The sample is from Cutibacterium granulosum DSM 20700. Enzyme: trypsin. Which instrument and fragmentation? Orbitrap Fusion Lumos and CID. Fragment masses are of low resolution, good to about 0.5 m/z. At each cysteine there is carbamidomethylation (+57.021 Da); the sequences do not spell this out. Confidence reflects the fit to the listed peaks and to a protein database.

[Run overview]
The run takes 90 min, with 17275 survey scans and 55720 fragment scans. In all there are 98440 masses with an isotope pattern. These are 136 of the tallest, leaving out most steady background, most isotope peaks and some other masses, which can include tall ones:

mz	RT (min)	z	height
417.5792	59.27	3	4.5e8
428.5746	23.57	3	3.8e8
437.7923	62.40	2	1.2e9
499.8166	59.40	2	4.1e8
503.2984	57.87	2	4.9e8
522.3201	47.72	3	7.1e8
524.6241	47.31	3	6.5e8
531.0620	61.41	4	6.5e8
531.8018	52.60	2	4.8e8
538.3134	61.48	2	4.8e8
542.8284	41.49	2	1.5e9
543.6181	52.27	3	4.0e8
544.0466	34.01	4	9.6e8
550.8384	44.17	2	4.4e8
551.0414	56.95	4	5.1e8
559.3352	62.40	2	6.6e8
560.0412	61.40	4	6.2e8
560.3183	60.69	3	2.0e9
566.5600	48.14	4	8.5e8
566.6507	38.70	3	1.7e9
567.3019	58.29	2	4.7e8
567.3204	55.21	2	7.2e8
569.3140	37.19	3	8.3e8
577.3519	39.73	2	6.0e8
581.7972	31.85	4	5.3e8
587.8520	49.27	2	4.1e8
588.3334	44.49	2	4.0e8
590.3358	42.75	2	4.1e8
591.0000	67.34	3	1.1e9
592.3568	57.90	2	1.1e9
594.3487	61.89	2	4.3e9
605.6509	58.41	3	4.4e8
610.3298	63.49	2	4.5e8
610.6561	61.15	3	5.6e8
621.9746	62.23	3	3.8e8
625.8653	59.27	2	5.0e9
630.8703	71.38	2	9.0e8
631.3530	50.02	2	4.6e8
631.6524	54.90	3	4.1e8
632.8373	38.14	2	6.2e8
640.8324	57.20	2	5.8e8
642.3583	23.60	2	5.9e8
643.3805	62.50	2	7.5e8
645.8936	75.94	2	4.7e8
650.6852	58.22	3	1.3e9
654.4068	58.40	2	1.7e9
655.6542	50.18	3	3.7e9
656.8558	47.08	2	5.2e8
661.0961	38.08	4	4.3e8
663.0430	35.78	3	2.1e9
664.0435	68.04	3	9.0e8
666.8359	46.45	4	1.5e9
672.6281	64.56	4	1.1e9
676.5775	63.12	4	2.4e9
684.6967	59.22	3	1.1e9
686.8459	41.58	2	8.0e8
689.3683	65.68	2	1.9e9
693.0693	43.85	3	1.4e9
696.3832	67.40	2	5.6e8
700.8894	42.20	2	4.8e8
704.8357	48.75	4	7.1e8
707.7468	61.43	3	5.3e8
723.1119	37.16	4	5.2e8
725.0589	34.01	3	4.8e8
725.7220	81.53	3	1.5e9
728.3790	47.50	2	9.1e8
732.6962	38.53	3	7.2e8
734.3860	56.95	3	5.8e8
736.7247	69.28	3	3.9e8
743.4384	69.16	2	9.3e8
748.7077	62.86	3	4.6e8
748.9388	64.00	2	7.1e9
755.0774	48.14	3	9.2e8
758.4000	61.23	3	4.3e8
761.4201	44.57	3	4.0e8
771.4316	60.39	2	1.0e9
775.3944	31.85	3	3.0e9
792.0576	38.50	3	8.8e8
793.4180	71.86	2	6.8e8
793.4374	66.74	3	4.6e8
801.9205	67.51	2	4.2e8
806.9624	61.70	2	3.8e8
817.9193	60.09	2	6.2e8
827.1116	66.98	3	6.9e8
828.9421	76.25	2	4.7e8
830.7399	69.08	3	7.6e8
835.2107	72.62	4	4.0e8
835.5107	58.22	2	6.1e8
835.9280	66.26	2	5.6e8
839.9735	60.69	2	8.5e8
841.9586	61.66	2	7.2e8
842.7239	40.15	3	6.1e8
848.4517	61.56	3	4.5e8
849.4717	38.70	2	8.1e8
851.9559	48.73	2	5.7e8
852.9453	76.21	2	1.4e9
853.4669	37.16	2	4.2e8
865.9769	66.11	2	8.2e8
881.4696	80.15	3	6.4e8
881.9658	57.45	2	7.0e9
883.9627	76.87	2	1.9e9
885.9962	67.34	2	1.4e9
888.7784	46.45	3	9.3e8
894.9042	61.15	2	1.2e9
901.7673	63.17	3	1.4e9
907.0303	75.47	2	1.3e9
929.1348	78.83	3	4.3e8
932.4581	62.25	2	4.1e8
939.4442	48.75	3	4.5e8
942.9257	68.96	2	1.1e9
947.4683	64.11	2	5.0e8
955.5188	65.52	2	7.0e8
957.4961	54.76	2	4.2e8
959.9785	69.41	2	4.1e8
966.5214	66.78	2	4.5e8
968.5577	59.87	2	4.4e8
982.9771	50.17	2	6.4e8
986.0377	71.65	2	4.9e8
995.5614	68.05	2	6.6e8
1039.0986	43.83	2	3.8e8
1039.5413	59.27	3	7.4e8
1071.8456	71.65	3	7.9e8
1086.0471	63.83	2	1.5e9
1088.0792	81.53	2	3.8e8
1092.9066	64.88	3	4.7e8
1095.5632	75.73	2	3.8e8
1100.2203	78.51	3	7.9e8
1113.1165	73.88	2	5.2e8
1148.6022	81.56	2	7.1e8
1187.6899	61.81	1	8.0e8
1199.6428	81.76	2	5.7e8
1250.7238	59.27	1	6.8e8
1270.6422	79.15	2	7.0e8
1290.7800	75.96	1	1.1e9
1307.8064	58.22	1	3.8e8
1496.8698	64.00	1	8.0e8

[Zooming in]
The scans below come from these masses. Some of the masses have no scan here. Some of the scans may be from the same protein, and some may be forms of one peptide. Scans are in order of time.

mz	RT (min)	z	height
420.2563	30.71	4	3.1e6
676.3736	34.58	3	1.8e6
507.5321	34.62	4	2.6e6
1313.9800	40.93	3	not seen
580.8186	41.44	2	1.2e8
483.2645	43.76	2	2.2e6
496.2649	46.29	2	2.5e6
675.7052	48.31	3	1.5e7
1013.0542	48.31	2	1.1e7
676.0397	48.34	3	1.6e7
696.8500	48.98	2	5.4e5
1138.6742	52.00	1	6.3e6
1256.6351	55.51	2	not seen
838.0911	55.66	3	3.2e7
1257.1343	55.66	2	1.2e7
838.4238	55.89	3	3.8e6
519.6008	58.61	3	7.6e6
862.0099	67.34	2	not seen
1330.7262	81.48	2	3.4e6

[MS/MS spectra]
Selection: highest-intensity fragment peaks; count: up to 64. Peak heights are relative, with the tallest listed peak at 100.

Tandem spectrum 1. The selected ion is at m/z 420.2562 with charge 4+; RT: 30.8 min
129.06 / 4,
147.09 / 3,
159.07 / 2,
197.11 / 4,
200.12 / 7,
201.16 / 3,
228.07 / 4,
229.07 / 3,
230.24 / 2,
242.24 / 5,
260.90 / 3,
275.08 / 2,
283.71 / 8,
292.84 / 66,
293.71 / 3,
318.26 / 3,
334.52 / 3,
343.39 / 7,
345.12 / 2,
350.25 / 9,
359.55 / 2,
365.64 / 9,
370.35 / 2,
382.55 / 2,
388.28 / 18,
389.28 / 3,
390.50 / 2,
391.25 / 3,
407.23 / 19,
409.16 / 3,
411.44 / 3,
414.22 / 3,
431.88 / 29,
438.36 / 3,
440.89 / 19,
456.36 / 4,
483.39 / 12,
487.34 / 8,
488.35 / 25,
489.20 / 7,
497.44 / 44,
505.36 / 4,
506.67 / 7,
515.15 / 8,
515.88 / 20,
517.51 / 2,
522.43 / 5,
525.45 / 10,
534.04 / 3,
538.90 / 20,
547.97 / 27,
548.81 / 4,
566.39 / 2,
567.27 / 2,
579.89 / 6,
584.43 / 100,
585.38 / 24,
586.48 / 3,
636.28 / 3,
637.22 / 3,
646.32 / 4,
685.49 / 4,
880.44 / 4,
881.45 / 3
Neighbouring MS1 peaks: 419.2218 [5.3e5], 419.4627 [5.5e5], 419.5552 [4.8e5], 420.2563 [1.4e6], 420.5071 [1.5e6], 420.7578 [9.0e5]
Peptide: RLHLDSGTLTPVLKK [confident]
Source protein: HTH marR-type domain-containing protein (L860_09175, A0A9X5LSH4)
Labelled peaks:
147.09,y1
275.08,y2
388.28,y3
487.34,y4
584.43,y5
292.84,y5²⁺
685.49,y6
522.43,y10²⁺
579.89,y11²⁺
407.23,b3
880.44,b8
440.89,b8²⁺
497.44,b9²⁺
547.97,b10²⁺
365.64,b10³⁺
566.39,y5-H2O
431.88,b8-H2O²⁺
488.35,b9-H2O²⁺
538.90,b10-H2O²⁺
242.24,a2
585.38,y5 13C

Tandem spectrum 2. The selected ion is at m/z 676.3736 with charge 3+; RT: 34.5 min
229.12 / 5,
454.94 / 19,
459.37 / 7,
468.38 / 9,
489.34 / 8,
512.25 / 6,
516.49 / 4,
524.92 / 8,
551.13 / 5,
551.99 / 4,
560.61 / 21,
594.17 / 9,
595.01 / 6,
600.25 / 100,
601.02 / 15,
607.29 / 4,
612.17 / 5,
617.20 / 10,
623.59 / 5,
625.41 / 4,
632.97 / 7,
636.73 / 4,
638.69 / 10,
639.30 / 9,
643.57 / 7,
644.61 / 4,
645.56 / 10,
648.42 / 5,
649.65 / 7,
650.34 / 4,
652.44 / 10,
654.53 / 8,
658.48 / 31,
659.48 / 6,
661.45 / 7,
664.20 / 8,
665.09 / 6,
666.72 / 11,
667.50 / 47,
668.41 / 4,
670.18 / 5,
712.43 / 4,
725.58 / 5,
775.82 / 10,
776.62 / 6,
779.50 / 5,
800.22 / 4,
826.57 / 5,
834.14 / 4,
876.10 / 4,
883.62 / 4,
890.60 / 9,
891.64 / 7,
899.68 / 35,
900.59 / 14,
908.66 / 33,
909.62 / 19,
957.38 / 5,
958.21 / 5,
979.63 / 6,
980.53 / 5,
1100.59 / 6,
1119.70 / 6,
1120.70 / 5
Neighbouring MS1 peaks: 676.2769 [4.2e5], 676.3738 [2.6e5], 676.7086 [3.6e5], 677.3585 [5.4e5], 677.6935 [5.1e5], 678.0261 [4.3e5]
Peptide: IPTQSGLHTLAPVSIHEAR [confident]
Source protein: Methionine synthase, vitamin-B12 independent (H641_01813, U1GIS6)
Labelled peaks:
512.25,y4
625.41,y5
712.43,y6
908.66,y8
454.94,y8²⁺
979.63,y9
638.69,y18³⁺
468.38,b9²⁺
524.92,b10²⁺
1119.70,b11
560.61,b11²⁺
658.48,b13²⁺
229.12,y2-NH3
607.29,y5-H2O
890.60,y8-H2O
909.62,y8 13C
980.53,y9 13C
1120.70,b11 13C

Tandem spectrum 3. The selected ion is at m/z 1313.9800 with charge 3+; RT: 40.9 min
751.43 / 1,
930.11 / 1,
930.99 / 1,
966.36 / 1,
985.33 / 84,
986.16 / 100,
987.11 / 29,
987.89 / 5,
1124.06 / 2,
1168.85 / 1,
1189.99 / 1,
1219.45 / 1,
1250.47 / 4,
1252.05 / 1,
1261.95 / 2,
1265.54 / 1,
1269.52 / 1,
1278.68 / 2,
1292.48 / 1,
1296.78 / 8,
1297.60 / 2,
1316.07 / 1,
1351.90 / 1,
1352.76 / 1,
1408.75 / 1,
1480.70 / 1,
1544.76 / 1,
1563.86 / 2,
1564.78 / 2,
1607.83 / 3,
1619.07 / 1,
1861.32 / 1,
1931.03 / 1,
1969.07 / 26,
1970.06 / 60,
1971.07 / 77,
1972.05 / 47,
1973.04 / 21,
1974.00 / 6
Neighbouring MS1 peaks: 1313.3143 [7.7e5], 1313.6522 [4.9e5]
Peptide: unassigned

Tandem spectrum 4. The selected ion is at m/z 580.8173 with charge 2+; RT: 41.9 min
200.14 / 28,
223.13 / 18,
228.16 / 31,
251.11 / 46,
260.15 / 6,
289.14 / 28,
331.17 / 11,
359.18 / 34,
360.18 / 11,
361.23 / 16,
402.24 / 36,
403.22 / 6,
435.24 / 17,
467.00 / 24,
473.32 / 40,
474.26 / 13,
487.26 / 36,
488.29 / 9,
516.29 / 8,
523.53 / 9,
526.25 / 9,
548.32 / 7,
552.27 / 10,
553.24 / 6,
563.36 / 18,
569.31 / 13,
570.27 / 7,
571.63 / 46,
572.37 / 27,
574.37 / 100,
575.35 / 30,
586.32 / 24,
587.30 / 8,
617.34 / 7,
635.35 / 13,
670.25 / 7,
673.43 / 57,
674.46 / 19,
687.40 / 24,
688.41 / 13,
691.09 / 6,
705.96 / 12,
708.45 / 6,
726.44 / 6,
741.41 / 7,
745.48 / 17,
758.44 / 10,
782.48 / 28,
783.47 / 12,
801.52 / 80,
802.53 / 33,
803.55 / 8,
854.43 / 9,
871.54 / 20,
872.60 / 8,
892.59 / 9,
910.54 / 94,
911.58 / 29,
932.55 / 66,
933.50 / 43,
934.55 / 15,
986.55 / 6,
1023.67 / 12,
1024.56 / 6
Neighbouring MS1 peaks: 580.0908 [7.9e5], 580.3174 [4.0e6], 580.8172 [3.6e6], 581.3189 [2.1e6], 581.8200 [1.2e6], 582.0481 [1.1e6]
Peptide: HLQFSLPYR [confident]
Source protein: Lipopolysaccharide kinase (H641_04703, U1EZ18)
Labelled peaks:
435.24,y3
548.32,y4
635.35,y5
782.48,y6
910.54,y7
1023.67,y8
251.11,b2
526.25,b4
726.44,b6
986.55,b8
617.34,y5-H2O
892.59,y7-H2O
361.23,b3-H2O
708.45,b6-H2O
223.13,a2
571.63,precursor-H2O²⁺
783.47,y6 13C
911.58,y7 13C
1024.56,y8 13C

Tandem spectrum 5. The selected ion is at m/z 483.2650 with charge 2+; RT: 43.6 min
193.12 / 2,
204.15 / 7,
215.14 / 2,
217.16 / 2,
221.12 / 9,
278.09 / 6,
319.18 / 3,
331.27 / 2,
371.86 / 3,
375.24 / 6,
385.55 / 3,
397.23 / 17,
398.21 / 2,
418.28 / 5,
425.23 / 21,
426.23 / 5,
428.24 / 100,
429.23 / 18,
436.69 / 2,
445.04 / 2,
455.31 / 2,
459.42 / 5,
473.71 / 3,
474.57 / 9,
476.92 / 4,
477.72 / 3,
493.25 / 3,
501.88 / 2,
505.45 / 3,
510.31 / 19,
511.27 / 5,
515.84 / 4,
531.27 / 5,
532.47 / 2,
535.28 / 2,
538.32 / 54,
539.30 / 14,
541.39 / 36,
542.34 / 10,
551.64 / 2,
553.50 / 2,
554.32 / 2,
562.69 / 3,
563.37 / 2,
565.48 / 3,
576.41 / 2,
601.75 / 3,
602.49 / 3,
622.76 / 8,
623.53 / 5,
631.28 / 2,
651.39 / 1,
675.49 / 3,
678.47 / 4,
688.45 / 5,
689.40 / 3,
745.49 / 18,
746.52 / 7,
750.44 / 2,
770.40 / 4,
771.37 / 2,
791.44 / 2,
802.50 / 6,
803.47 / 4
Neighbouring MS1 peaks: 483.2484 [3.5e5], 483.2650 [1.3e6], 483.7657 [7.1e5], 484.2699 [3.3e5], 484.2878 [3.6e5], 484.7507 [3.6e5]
Peptide: YGGFIPGVR [confident]
Source protein: Protein translocase subunit SecY (secY, U1G9N2)
Labelled peaks:
331.27,y3
428.24,y4
541.39,y5
688.45,y6
745.49,y7
802.50,y8
221.12,b2
278.09,b3
425.23,b4
538.32,b5
791.44,b8
397.23,a4
510.31,a5
474.57,precursor-H2O²⁺
426.23,b4 13C
429.23,y4 13C
539.30,b5 13C
542.34,y5 13C
689.40,y6 13C
746.52,y7 13C
803.47,y8 13C

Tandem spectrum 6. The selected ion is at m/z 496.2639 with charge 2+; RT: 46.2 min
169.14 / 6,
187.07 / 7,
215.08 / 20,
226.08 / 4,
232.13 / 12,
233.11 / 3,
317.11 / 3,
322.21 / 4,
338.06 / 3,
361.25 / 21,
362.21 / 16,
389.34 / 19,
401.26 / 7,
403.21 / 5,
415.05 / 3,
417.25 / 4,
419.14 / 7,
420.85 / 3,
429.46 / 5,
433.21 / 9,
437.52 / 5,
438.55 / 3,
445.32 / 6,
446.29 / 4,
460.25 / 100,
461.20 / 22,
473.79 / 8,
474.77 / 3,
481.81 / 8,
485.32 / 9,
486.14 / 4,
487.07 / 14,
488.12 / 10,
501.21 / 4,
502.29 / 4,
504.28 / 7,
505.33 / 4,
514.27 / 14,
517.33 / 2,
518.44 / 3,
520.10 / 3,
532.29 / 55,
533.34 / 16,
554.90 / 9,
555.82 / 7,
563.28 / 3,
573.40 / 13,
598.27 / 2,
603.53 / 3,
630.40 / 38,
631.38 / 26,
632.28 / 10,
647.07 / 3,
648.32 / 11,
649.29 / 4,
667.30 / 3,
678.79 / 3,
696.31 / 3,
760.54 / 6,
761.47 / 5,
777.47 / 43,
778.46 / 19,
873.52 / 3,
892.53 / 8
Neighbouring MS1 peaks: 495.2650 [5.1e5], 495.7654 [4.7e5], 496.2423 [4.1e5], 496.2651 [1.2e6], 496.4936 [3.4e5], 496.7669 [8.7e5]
Peptide: VDFGIVEGR [confident]
Source protein: Cold-shock protein (H641_09009, U1F7B3)
Labelled peaks:
232.13,y2
361.25,y3
460.25,y4
573.40,y5
630.40,y6
777.47,y7
389.34,y7²⁺
892.53,y8
215.08,b2
362.21,b3
419.14,b4
532.29,b5
631.38,b6
401.26,b4-H2O
514.27,b5-H2O
187.07,a2
504.28,a5
461.20,y4 13C
533.34,b5 13C
632.28,b6 13C
778.46,y7 13C

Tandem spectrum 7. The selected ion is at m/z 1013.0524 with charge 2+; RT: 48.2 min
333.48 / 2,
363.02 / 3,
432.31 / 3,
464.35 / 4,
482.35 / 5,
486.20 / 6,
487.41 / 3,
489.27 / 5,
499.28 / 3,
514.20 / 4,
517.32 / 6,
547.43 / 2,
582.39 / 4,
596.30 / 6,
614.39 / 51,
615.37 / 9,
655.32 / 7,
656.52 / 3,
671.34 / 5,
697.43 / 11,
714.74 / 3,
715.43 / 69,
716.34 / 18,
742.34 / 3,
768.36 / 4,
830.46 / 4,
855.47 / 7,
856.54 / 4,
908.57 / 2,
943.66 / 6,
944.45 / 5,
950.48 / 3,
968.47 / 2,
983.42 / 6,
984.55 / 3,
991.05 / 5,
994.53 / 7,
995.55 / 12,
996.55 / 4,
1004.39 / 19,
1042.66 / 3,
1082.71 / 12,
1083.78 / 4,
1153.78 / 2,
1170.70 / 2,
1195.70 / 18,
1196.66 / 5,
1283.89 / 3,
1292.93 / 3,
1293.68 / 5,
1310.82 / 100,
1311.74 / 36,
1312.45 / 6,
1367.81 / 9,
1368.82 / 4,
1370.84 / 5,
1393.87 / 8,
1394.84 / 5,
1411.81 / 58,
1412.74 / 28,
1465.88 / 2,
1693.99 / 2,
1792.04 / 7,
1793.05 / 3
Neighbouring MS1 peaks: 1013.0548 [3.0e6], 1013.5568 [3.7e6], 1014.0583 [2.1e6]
Peptide: RGEQALSIQVLDTPPSVSK [confident]
Source protein: Cold-shock protein (H641_09009, U1F7B3)
Labelled peaks:
517.32,y5
614.39,y6
715.43,y7
830.46,y8
943.66,y9
1042.66,y10
1170.70,y11
1283.89,y12
1370.84,y13
655.32,b6
742.34,b7
855.47,b8
983.42,b9
1082.71,b10
1195.70,b11
1310.82,b12
1411.81,b13
1792.04,b17
499.28,y5-H2O
596.30,y6-H2O
697.43,y7-H2O
1465.88,y14-H2O
1293.68,b12-NH3
1393.87,b13-H2O
1004.39,precursor-H2O²⁺
615.37,y6 13C
656.52,b6 13C
716.34,y7 13C
856.54,b8 13C
984.55,b9 13C
1083.78,b10 13C
1196.66,b11 13C
1311.74,b12 13C
1412.74,b13 13C
1793.05,b17 13C

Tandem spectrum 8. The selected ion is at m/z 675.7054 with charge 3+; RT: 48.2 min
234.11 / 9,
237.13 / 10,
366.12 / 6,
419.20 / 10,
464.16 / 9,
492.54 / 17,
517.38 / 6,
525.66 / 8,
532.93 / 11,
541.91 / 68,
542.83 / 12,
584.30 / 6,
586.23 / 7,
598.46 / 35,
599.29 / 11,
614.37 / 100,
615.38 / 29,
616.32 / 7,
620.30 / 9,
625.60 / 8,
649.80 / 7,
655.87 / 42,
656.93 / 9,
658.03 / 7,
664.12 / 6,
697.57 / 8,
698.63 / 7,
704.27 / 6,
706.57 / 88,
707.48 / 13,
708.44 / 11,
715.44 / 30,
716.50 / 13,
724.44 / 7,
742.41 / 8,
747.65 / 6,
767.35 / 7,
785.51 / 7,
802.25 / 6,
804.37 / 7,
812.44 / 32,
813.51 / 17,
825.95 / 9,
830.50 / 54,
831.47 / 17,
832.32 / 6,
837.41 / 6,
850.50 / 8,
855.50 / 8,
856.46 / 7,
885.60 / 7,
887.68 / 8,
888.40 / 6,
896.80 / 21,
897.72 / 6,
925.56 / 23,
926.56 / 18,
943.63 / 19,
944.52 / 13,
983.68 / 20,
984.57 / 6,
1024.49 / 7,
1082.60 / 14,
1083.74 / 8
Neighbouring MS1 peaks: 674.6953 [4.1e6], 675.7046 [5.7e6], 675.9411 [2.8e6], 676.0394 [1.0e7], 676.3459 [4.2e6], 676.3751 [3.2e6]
The same neutral mass as scan 7, at another charge and at about the same time. Recurring here: that scan's b8, b9, b10, y5, y6, y7, y8 and y9.
Peptide: RGEQALSIQVLDTPPSVSK [confident]
Source protein: Cold-shock protein (H641_09009, U1F7B3)
Labelled peaks:
234.11,y2
517.38,y5
614.37,y6
715.44,y7
830.50,y8
943.63,y9
742.41,b7
855.50,b8
983.68,b9
492.54,b9²⁺
1082.60,b10
541.91,b10²⁺
598.46,b11²⁺
655.87,b12²⁺
706.57,b13²⁺
896.80,b17²⁺
812.44,y8-H2O
925.56,y9-H2O
724.44,b7-H2O
837.41,b8-H2O
532.93,b10-H2O²⁺
887.68,b17-H2O²⁺
615.38,y6 13C
716.50,y7 13C
813.51,y8-H2O 13C
831.47,y8 13C
926.56,y9-H2O 13C
944.52,y9 13C
984.57,b9 13C
1083.74,b10 13C

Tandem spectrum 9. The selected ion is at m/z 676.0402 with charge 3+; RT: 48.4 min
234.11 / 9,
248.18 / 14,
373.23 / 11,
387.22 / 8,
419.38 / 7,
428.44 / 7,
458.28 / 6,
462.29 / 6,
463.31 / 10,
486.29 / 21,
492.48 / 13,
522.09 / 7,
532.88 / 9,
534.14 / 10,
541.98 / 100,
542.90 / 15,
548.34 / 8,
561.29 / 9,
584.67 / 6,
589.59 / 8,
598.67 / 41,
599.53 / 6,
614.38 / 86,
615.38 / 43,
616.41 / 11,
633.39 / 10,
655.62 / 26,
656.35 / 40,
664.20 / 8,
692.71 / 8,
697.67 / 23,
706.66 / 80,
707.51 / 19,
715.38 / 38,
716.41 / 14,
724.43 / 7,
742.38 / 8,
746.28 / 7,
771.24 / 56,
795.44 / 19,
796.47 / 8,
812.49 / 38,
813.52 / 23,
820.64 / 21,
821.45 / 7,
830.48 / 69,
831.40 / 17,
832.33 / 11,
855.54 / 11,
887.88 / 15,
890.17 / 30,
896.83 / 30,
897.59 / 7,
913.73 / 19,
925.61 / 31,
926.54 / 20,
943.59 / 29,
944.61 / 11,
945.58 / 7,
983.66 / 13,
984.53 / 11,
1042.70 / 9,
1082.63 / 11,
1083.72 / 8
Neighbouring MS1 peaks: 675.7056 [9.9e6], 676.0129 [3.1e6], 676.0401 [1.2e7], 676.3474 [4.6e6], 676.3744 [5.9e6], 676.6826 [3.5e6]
Peptide: RGEQALSIQVLDTPPSVSK with an M+1 precursor [confident]
Source protein: Cold-shock protein (H641_09009, U1F7B3)
Labelled peaks:
234.11,y2
614.38,y6
715.38,y7
830.48,y8
943.59,y9
1042.70,y10
522.09,y10²⁺
855.54,b8
428.44,b8²⁺
983.66,b9
492.48,b9²⁺
1082.63,b10
541.98,b10²⁺
598.67,b11²⁺
656.35,b12²⁺
706.66,b13²⁺
896.83,b17²⁺
724.43,b7-H2O
532.88,b10-H2O²⁺
589.59,b11-H2O²⁺
742.38,b7 or y14²⁺
615.38,y6 13C
716.41,y7 13C
831.40,y8 13C
944.61,y9 13C
1083.72,b10 13C

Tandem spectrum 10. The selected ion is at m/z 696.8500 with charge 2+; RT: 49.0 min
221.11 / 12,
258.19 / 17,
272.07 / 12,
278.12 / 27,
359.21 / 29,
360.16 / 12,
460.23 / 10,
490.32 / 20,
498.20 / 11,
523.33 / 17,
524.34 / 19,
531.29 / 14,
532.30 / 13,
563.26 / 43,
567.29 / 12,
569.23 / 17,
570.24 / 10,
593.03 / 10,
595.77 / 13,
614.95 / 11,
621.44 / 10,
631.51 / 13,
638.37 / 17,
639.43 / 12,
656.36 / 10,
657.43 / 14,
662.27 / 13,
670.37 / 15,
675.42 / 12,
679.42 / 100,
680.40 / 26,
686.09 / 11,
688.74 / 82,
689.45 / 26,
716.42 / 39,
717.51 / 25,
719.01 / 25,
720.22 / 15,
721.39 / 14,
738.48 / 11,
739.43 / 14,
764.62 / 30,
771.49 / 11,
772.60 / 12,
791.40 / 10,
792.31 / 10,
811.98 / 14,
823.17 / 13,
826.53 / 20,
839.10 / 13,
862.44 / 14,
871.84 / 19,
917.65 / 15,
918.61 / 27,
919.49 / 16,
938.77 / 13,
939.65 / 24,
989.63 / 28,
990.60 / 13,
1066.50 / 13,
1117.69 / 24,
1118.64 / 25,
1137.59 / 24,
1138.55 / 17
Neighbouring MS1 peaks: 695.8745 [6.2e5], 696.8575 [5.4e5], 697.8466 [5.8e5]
Peptide: IDVFQAGMATSPR [likely]
Source protein: Uncharacterized protein (L860_13615, A0A9X5LRQ5), if the peptide is right
Labelled peaks:
272.07,y2
359.21,y3
460.23,y4
531.29,y5
662.27,y6
918.61,y9
862.44,b8
656.36,b6-H2O
688.74,precursor-NH3²⁺
919.49,y9 13C

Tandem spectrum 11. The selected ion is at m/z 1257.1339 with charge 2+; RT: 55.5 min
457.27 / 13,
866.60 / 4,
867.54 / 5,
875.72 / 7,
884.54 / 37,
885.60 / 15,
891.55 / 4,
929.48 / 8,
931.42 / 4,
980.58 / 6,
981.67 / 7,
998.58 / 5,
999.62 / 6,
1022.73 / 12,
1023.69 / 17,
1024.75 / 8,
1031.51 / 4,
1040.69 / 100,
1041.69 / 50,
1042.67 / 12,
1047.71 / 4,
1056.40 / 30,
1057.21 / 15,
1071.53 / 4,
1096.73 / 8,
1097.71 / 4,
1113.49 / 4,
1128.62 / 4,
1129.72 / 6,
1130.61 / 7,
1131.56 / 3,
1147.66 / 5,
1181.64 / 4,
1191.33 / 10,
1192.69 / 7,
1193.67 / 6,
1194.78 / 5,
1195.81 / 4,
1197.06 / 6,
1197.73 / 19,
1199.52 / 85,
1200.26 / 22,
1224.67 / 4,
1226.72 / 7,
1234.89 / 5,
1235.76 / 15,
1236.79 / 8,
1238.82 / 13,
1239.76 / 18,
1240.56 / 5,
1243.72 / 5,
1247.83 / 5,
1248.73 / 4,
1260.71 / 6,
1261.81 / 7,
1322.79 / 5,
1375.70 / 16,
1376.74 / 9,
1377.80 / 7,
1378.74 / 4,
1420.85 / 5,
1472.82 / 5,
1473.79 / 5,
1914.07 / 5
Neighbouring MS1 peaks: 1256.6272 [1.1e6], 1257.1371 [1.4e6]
Peptide: DGGGDVYVNAQALPDGVSALRPGQR with an M+1 precursor [probable]
Source protein: Cold-shock protein (H641_09009, U1F7B3)
Labelled peaks:
457.27,y4
884.54,y8
1040.69,y10
875.72,y17²⁺
1056.40,y20²⁺
1199.52,y24²⁺
1147.66,b12
1260.71,b13
1472.82,b15
867.54,y8-NH3
1022.73,y10-H2O
1023.69,y10-NH3
1235.76,y12-NH3
931.42,b10-NH3
1130.61,b12-NH3
1243.72,b13-NH3
1096.73,b23-H2O²⁺
1247.83,precursor-H2O²⁺
885.60,y8 13C
1024.75,y10-NH3 13C
1041.69,y10 13C
1131.56,b12-NH3 13C
1236.79,y12-NH3 13C
1473.79,b15 13C

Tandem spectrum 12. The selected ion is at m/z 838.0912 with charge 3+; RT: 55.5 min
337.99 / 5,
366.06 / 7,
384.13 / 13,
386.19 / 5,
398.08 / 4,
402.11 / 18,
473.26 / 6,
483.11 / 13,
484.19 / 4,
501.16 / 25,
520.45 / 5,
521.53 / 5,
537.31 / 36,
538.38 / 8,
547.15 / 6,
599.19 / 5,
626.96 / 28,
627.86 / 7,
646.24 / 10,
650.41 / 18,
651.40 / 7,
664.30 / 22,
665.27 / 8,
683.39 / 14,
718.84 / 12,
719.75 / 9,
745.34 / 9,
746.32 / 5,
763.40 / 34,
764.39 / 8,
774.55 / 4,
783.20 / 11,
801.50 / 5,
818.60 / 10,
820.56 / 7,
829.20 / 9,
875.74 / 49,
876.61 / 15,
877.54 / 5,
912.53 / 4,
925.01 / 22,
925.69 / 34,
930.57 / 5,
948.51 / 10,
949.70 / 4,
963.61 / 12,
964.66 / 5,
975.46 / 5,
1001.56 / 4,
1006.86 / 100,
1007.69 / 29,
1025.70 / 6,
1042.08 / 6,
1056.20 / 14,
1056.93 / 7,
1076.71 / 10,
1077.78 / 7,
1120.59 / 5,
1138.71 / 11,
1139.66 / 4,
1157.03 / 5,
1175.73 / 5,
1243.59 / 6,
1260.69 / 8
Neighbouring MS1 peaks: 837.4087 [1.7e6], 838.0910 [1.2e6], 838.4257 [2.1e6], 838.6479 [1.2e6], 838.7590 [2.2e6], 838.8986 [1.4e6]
Peptide: DGGGDVYVNAQALPDGVSALRPGQR [probable]
Source protein: Cold-shock protein (H641_09009, U1F7B3)
Labelled peaks:
626.96,y12²⁺
683.39,y13²⁺
718.84,y14²⁺
783.20,y15²⁺
818.60,y16²⁺
875.74,y17²⁺
925.01,y18²⁺
1006.86,y19²⁺
1056.20,y20²⁺
402.11,b5
501.16,b6
664.30,b7
763.40,b8
948.51,b10
1260.69,b13
1138.71,y11-NH3
384.13,b5-H2O
483.11,b6-H2O
646.24,b7-H2O
745.34,b8-H2O
484.19,b6-H2O 13C
665.27,b7 13C
746.32,b8-H2O 13C
764.39,b8 13C
949.70,b10 13C
1139.66,y11-NH3 13C

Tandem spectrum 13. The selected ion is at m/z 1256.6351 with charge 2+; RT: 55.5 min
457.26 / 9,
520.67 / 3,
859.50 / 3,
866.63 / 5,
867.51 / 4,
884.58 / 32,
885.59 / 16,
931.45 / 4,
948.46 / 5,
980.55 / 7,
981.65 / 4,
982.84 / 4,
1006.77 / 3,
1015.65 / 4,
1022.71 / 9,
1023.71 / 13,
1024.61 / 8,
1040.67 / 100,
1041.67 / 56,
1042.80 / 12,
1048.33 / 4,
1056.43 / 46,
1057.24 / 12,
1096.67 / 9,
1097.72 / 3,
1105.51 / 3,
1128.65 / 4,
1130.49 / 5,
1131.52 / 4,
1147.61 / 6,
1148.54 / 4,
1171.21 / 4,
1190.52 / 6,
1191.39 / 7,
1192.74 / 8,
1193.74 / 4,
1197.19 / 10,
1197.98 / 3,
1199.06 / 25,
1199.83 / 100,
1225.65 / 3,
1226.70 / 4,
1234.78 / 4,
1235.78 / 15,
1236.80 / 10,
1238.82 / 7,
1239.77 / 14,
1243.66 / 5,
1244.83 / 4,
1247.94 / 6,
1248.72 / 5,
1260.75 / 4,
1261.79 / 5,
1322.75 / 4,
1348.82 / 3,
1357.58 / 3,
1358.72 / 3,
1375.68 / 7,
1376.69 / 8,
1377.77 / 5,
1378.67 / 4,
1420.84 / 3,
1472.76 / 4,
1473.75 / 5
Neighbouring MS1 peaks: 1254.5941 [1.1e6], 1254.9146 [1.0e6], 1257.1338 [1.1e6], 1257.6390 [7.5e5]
Same neutral mass as scan 12, at another charge and at about the same time. Recurring here: scan 12's b10, b13, y19²⁺ and y20²⁺.
Peptide: DGGGDVYVNAQALPDGVSALRPGQR [probable]
Source protein: Cold-shock protein (H641_09009, U1F7B3)
Labelled peaks:
457.26,y4
884.58,y8
1040.67,y10
1006.77,y19²⁺
1056.43,y20²⁺
1199.06,y24²⁺
948.46,b10
1147.61,b12
1260.75,b13
1357.58,b14
1472.76,b15
1022.71,y10-H2O
1023.71,y10-NH3
1234.78,y12-H2O
1235.78,y12-NH3
1348.82,y13-NH3
859.50,b9-H2O
931.45,b10-NH3
1130.49,b12-NH3
1243.66,b13-NH3
1096.67,b23-H2O²⁺
885.59,y8 13C
1024.61,y10-NH3 13C
1041.67,y10 13C
1131.52,b12-NH3 13C
1148.54,b12 13C
1236.80,y12-NH3 13C
1244.83,b13-NH3 13C
1358.72,b14 13C
1473.75,b15 13C

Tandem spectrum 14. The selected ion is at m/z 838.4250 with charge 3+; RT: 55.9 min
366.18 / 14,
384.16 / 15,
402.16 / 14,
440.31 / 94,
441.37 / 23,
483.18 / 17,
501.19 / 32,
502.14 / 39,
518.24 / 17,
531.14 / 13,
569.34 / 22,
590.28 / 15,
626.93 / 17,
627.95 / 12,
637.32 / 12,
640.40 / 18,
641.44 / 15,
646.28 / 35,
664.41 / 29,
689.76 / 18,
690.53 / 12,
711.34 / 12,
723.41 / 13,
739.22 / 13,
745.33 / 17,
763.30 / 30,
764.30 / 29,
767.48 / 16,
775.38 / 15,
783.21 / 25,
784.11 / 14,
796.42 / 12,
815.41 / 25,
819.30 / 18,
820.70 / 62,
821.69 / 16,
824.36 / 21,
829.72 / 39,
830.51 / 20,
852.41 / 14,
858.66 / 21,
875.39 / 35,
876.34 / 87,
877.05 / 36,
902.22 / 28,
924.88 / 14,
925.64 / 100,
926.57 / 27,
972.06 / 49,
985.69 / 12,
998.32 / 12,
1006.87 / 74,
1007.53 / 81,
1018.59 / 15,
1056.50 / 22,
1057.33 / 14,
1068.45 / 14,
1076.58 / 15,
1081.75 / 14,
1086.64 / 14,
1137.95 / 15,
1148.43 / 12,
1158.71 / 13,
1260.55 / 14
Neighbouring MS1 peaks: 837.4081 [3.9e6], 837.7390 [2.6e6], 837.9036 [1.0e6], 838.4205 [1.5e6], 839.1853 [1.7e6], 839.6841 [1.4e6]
Peptide: DGGGDVYVNAQALPDGVSALRPGQR with an M+1 precursor [likely] or DGGGDVYVNAQ(+0.98)ALPDGVSALRPGQR [unlikely] or DGGGDVYVN(+0.98)AQALPDGVSALRPGQR [unlikely]
Source protein: Cold-shock protein (H641_09009, U1F7B3)
Labelled peaks for the leading candidate:
626.93,y12²⁺
783.21,y15²⁺
875.39,y17²⁺
924.88,y18²⁺
1006.87,y19²⁺
1056.50,y20²⁺
402.16,b5
501.19,b6
664.41,b7
763.30,b8
1076.58,b11
1260.55,b13
858.66,b18²⁺
384.16,b5-H2O
483.18,b6-H2O
646.28,b7-H2O
745.33,b8-H2O

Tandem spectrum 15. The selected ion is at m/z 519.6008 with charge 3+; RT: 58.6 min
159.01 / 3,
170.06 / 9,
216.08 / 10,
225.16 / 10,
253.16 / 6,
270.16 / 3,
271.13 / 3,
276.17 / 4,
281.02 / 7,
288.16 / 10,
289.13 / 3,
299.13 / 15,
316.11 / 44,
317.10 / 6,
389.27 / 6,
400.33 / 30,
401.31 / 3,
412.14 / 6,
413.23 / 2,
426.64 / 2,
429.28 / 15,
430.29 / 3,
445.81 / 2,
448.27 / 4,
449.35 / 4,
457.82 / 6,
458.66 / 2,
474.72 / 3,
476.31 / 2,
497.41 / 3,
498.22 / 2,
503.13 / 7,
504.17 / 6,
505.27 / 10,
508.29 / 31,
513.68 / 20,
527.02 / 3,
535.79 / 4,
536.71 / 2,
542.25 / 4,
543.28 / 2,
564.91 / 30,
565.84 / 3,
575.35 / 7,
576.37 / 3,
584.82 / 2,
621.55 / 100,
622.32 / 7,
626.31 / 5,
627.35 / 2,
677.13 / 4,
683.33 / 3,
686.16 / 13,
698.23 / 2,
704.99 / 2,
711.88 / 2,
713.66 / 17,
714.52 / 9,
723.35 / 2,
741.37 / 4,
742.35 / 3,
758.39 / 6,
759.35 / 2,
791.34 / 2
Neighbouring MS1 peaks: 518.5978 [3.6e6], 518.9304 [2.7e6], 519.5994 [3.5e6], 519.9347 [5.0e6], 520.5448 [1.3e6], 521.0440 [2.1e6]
Peptide: WELITDSHWITR [confident]
Source protein: Glycolipid-binding domain-containing protein (L860_04895, A0A9X5LTQ9)
Labelled peaks:
276.17,y2
389.27,y3
575.35,y4
400.33,y6²⁺
508.29,y8²⁺
564.91,y9²⁺
621.55,y10²⁺
686.16,y11²⁺
316.11,b2
429.28,b3
542.25,b4
758.39,b6
288.16,a2 or y4²⁺
513.68,precursor-H2O³⁺
430.29,b3 13C
576.37,y4 13C
759.35,b6 13C

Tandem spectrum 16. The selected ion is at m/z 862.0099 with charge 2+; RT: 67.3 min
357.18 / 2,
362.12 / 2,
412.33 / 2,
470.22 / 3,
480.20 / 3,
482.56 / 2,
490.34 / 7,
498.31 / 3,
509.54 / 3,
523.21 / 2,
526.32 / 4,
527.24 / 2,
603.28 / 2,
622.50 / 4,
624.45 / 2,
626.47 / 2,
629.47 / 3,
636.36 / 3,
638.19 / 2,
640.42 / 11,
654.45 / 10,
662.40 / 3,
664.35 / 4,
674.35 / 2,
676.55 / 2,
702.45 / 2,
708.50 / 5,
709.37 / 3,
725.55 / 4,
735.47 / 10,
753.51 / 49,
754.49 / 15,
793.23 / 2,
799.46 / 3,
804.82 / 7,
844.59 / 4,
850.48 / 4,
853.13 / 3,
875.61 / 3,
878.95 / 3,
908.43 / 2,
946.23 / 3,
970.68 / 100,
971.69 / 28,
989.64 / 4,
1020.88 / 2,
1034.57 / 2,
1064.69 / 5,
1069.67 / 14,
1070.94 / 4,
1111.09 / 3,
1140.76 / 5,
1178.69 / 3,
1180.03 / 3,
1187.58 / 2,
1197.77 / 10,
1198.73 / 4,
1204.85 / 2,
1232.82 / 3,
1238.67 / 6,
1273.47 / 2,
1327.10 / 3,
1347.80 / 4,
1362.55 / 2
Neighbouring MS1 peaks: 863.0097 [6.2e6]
Peptide: LGLLEGAVPSTNLIVAR [probable]
Source protein: Glycolipid-binding domain-containing protein (L860_04895, A0A9X5LTQ9)
Labelled peaks:
970.68,y9
1069.67,y10
1140.76,y11
1197.77,y12
526.32,b5
654.45,b7
753.51,b8
850.48,b9
636.36,b7-H2O
735.47,b8-H2O
498.31,a5
626.47,a7
725.55,a8
853.13,precursor-H2O²⁺
754.49,b8 13C
971.69,y9 13C
1198.73,y12 13C

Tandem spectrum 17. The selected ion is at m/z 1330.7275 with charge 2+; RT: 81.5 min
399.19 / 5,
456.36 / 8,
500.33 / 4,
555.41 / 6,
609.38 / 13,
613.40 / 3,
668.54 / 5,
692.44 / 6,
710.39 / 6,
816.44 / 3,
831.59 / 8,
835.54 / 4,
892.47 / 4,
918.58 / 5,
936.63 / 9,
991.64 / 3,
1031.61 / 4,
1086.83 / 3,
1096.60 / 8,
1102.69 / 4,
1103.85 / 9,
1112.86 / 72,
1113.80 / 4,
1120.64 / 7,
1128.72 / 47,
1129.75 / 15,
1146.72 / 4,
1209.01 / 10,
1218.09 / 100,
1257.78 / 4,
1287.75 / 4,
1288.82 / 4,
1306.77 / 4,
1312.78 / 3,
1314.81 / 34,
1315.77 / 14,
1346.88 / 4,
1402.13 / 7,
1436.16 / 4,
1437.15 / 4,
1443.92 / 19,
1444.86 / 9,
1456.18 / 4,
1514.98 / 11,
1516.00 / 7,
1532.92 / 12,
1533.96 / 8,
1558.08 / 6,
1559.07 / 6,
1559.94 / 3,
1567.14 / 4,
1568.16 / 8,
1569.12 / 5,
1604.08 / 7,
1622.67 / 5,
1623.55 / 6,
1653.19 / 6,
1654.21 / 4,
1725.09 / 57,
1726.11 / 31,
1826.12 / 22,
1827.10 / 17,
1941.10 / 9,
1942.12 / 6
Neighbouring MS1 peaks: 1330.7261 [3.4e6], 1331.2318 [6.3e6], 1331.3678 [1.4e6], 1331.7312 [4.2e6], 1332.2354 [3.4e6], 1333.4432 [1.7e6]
Peptide: LLPLPWDTPLAEWPAEYLVALPR [confident]
Source protein: Lipopolysaccharide kinase (H641_04703, U1EZ18)
Labelled peaks:
456.36,y4
555.41,y5
668.54,y6
831.59,y7
1031.61,y9
1128.72,y10
1314.81,y11
1443.92,y12
1514.98,y13
1725.09,y15
1826.12,y16
1941.10,y17
1112.86,y19²⁺
1218.09,y21²⁺
835.54,b7
936.63,b8
1146.72,b10
1346.88,b12
1532.92,b13
1103.85,y19-H2O²⁺
1209.01,y21-H2O²⁺
918.58,b8-H2O
1129.75,y10 13C
1315.77,y11 13C
1444.86,y12 13C
1516.00,y13 13C
1533.96,b13 13C
1726.11,y15 13C
1827.10,y16 13C
1942.12,y17 13C

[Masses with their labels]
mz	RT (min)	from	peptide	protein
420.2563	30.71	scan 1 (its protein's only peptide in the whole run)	RLHLDSGTLTPVLKK	HTH marR-type domain-containing protein (A0A9X5LSH4) (rests on one peptide)
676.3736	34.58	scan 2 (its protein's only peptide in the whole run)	IPTQSGLHTLAPVSIHEAR	Methionine synthase, vitamin-B12 independent (U1GIS6) (rests on one peptide)
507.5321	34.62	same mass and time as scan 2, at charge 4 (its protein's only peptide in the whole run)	IPTQSGLHTLAPVSIHEAR	Methionine synthase, vitamin-B12 independent (U1GIS6) (rests on one peptide)
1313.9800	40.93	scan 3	unknown	-
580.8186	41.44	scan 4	HLQFSLPYR	Lipopolysaccharide kinase (U1EZ18)
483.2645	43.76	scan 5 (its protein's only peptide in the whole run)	YGGFIPGVR	secY (rests on one peptide)
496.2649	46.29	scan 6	VDFGIVEGR	Cold-shock protein (U1F7B3)
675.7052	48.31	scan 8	RGEQALSIQVLDTPPSVSK	Cold-shock protein (U1F7B3)
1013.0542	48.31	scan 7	RGEQALSIQVLDTPPSVSK	Cold-shock protein (U1F7B3)
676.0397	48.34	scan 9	RGEQALSIQVLDTPPSVSK with an M+1 precursor	Cold-shock protein (U1F7B3)
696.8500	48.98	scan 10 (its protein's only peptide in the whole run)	IDVFQAGMATSPR (uncertain)	Uncharacterized protein (A0A9X5LRQ5), if the peptide is right (rests on one peptide)
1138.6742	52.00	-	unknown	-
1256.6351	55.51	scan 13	DGGGDVYVNAQALPDGVSALRPGQR	Cold-shock protein (U1F7B3)
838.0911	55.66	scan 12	DGGGDVYVNAQALPDGVSALRPGQR	Cold-shock protein (U1F7B3)
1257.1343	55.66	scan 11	DGGGDVYVNAQALPDGVSALRPGQR with an M+1 precursor	Cold-shock protein (U1F7B3)
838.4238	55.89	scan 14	DGGGDVYVNAQALPDGVSALRPGQR with an M+1 precursor (uncertain)	Cold-shock protein (U1F7B3)
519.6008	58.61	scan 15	WELITDSHWITR	Glycolipid-binding domain-containing protein (A0A9X5LTQ9)
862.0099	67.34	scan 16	LGLLEGAVPSTNLIVAR	Glycolipid-binding domain-containing protein (A0A9X5LTQ9)
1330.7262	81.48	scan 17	LLPLPWDTPLAEWPAEYLVALPR	Lipopolysaccharide kinase (U1EZ18)

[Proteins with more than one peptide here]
- Scans 4 and 17: 2 peptides of Lipopolysaccharide kinase (H641_04703, U1EZ18). These scans cover residues 13-35 and 105-113 of its 461 residues.
- Scans 6, 7, 8, 9, 11, 12, 13 and 14: 3 peptides of Cold-shock protein (H641_09009, U1F7B3). These scans cover residues 21-73 of its 127 residues.
- Scans 15 and 16: 2 peptides of Glycolipid-binding domain-containing protein (L860_04895, A0A9X5LTQ9). These scans cover residues 46-57 and 129-145 of its 200 residues.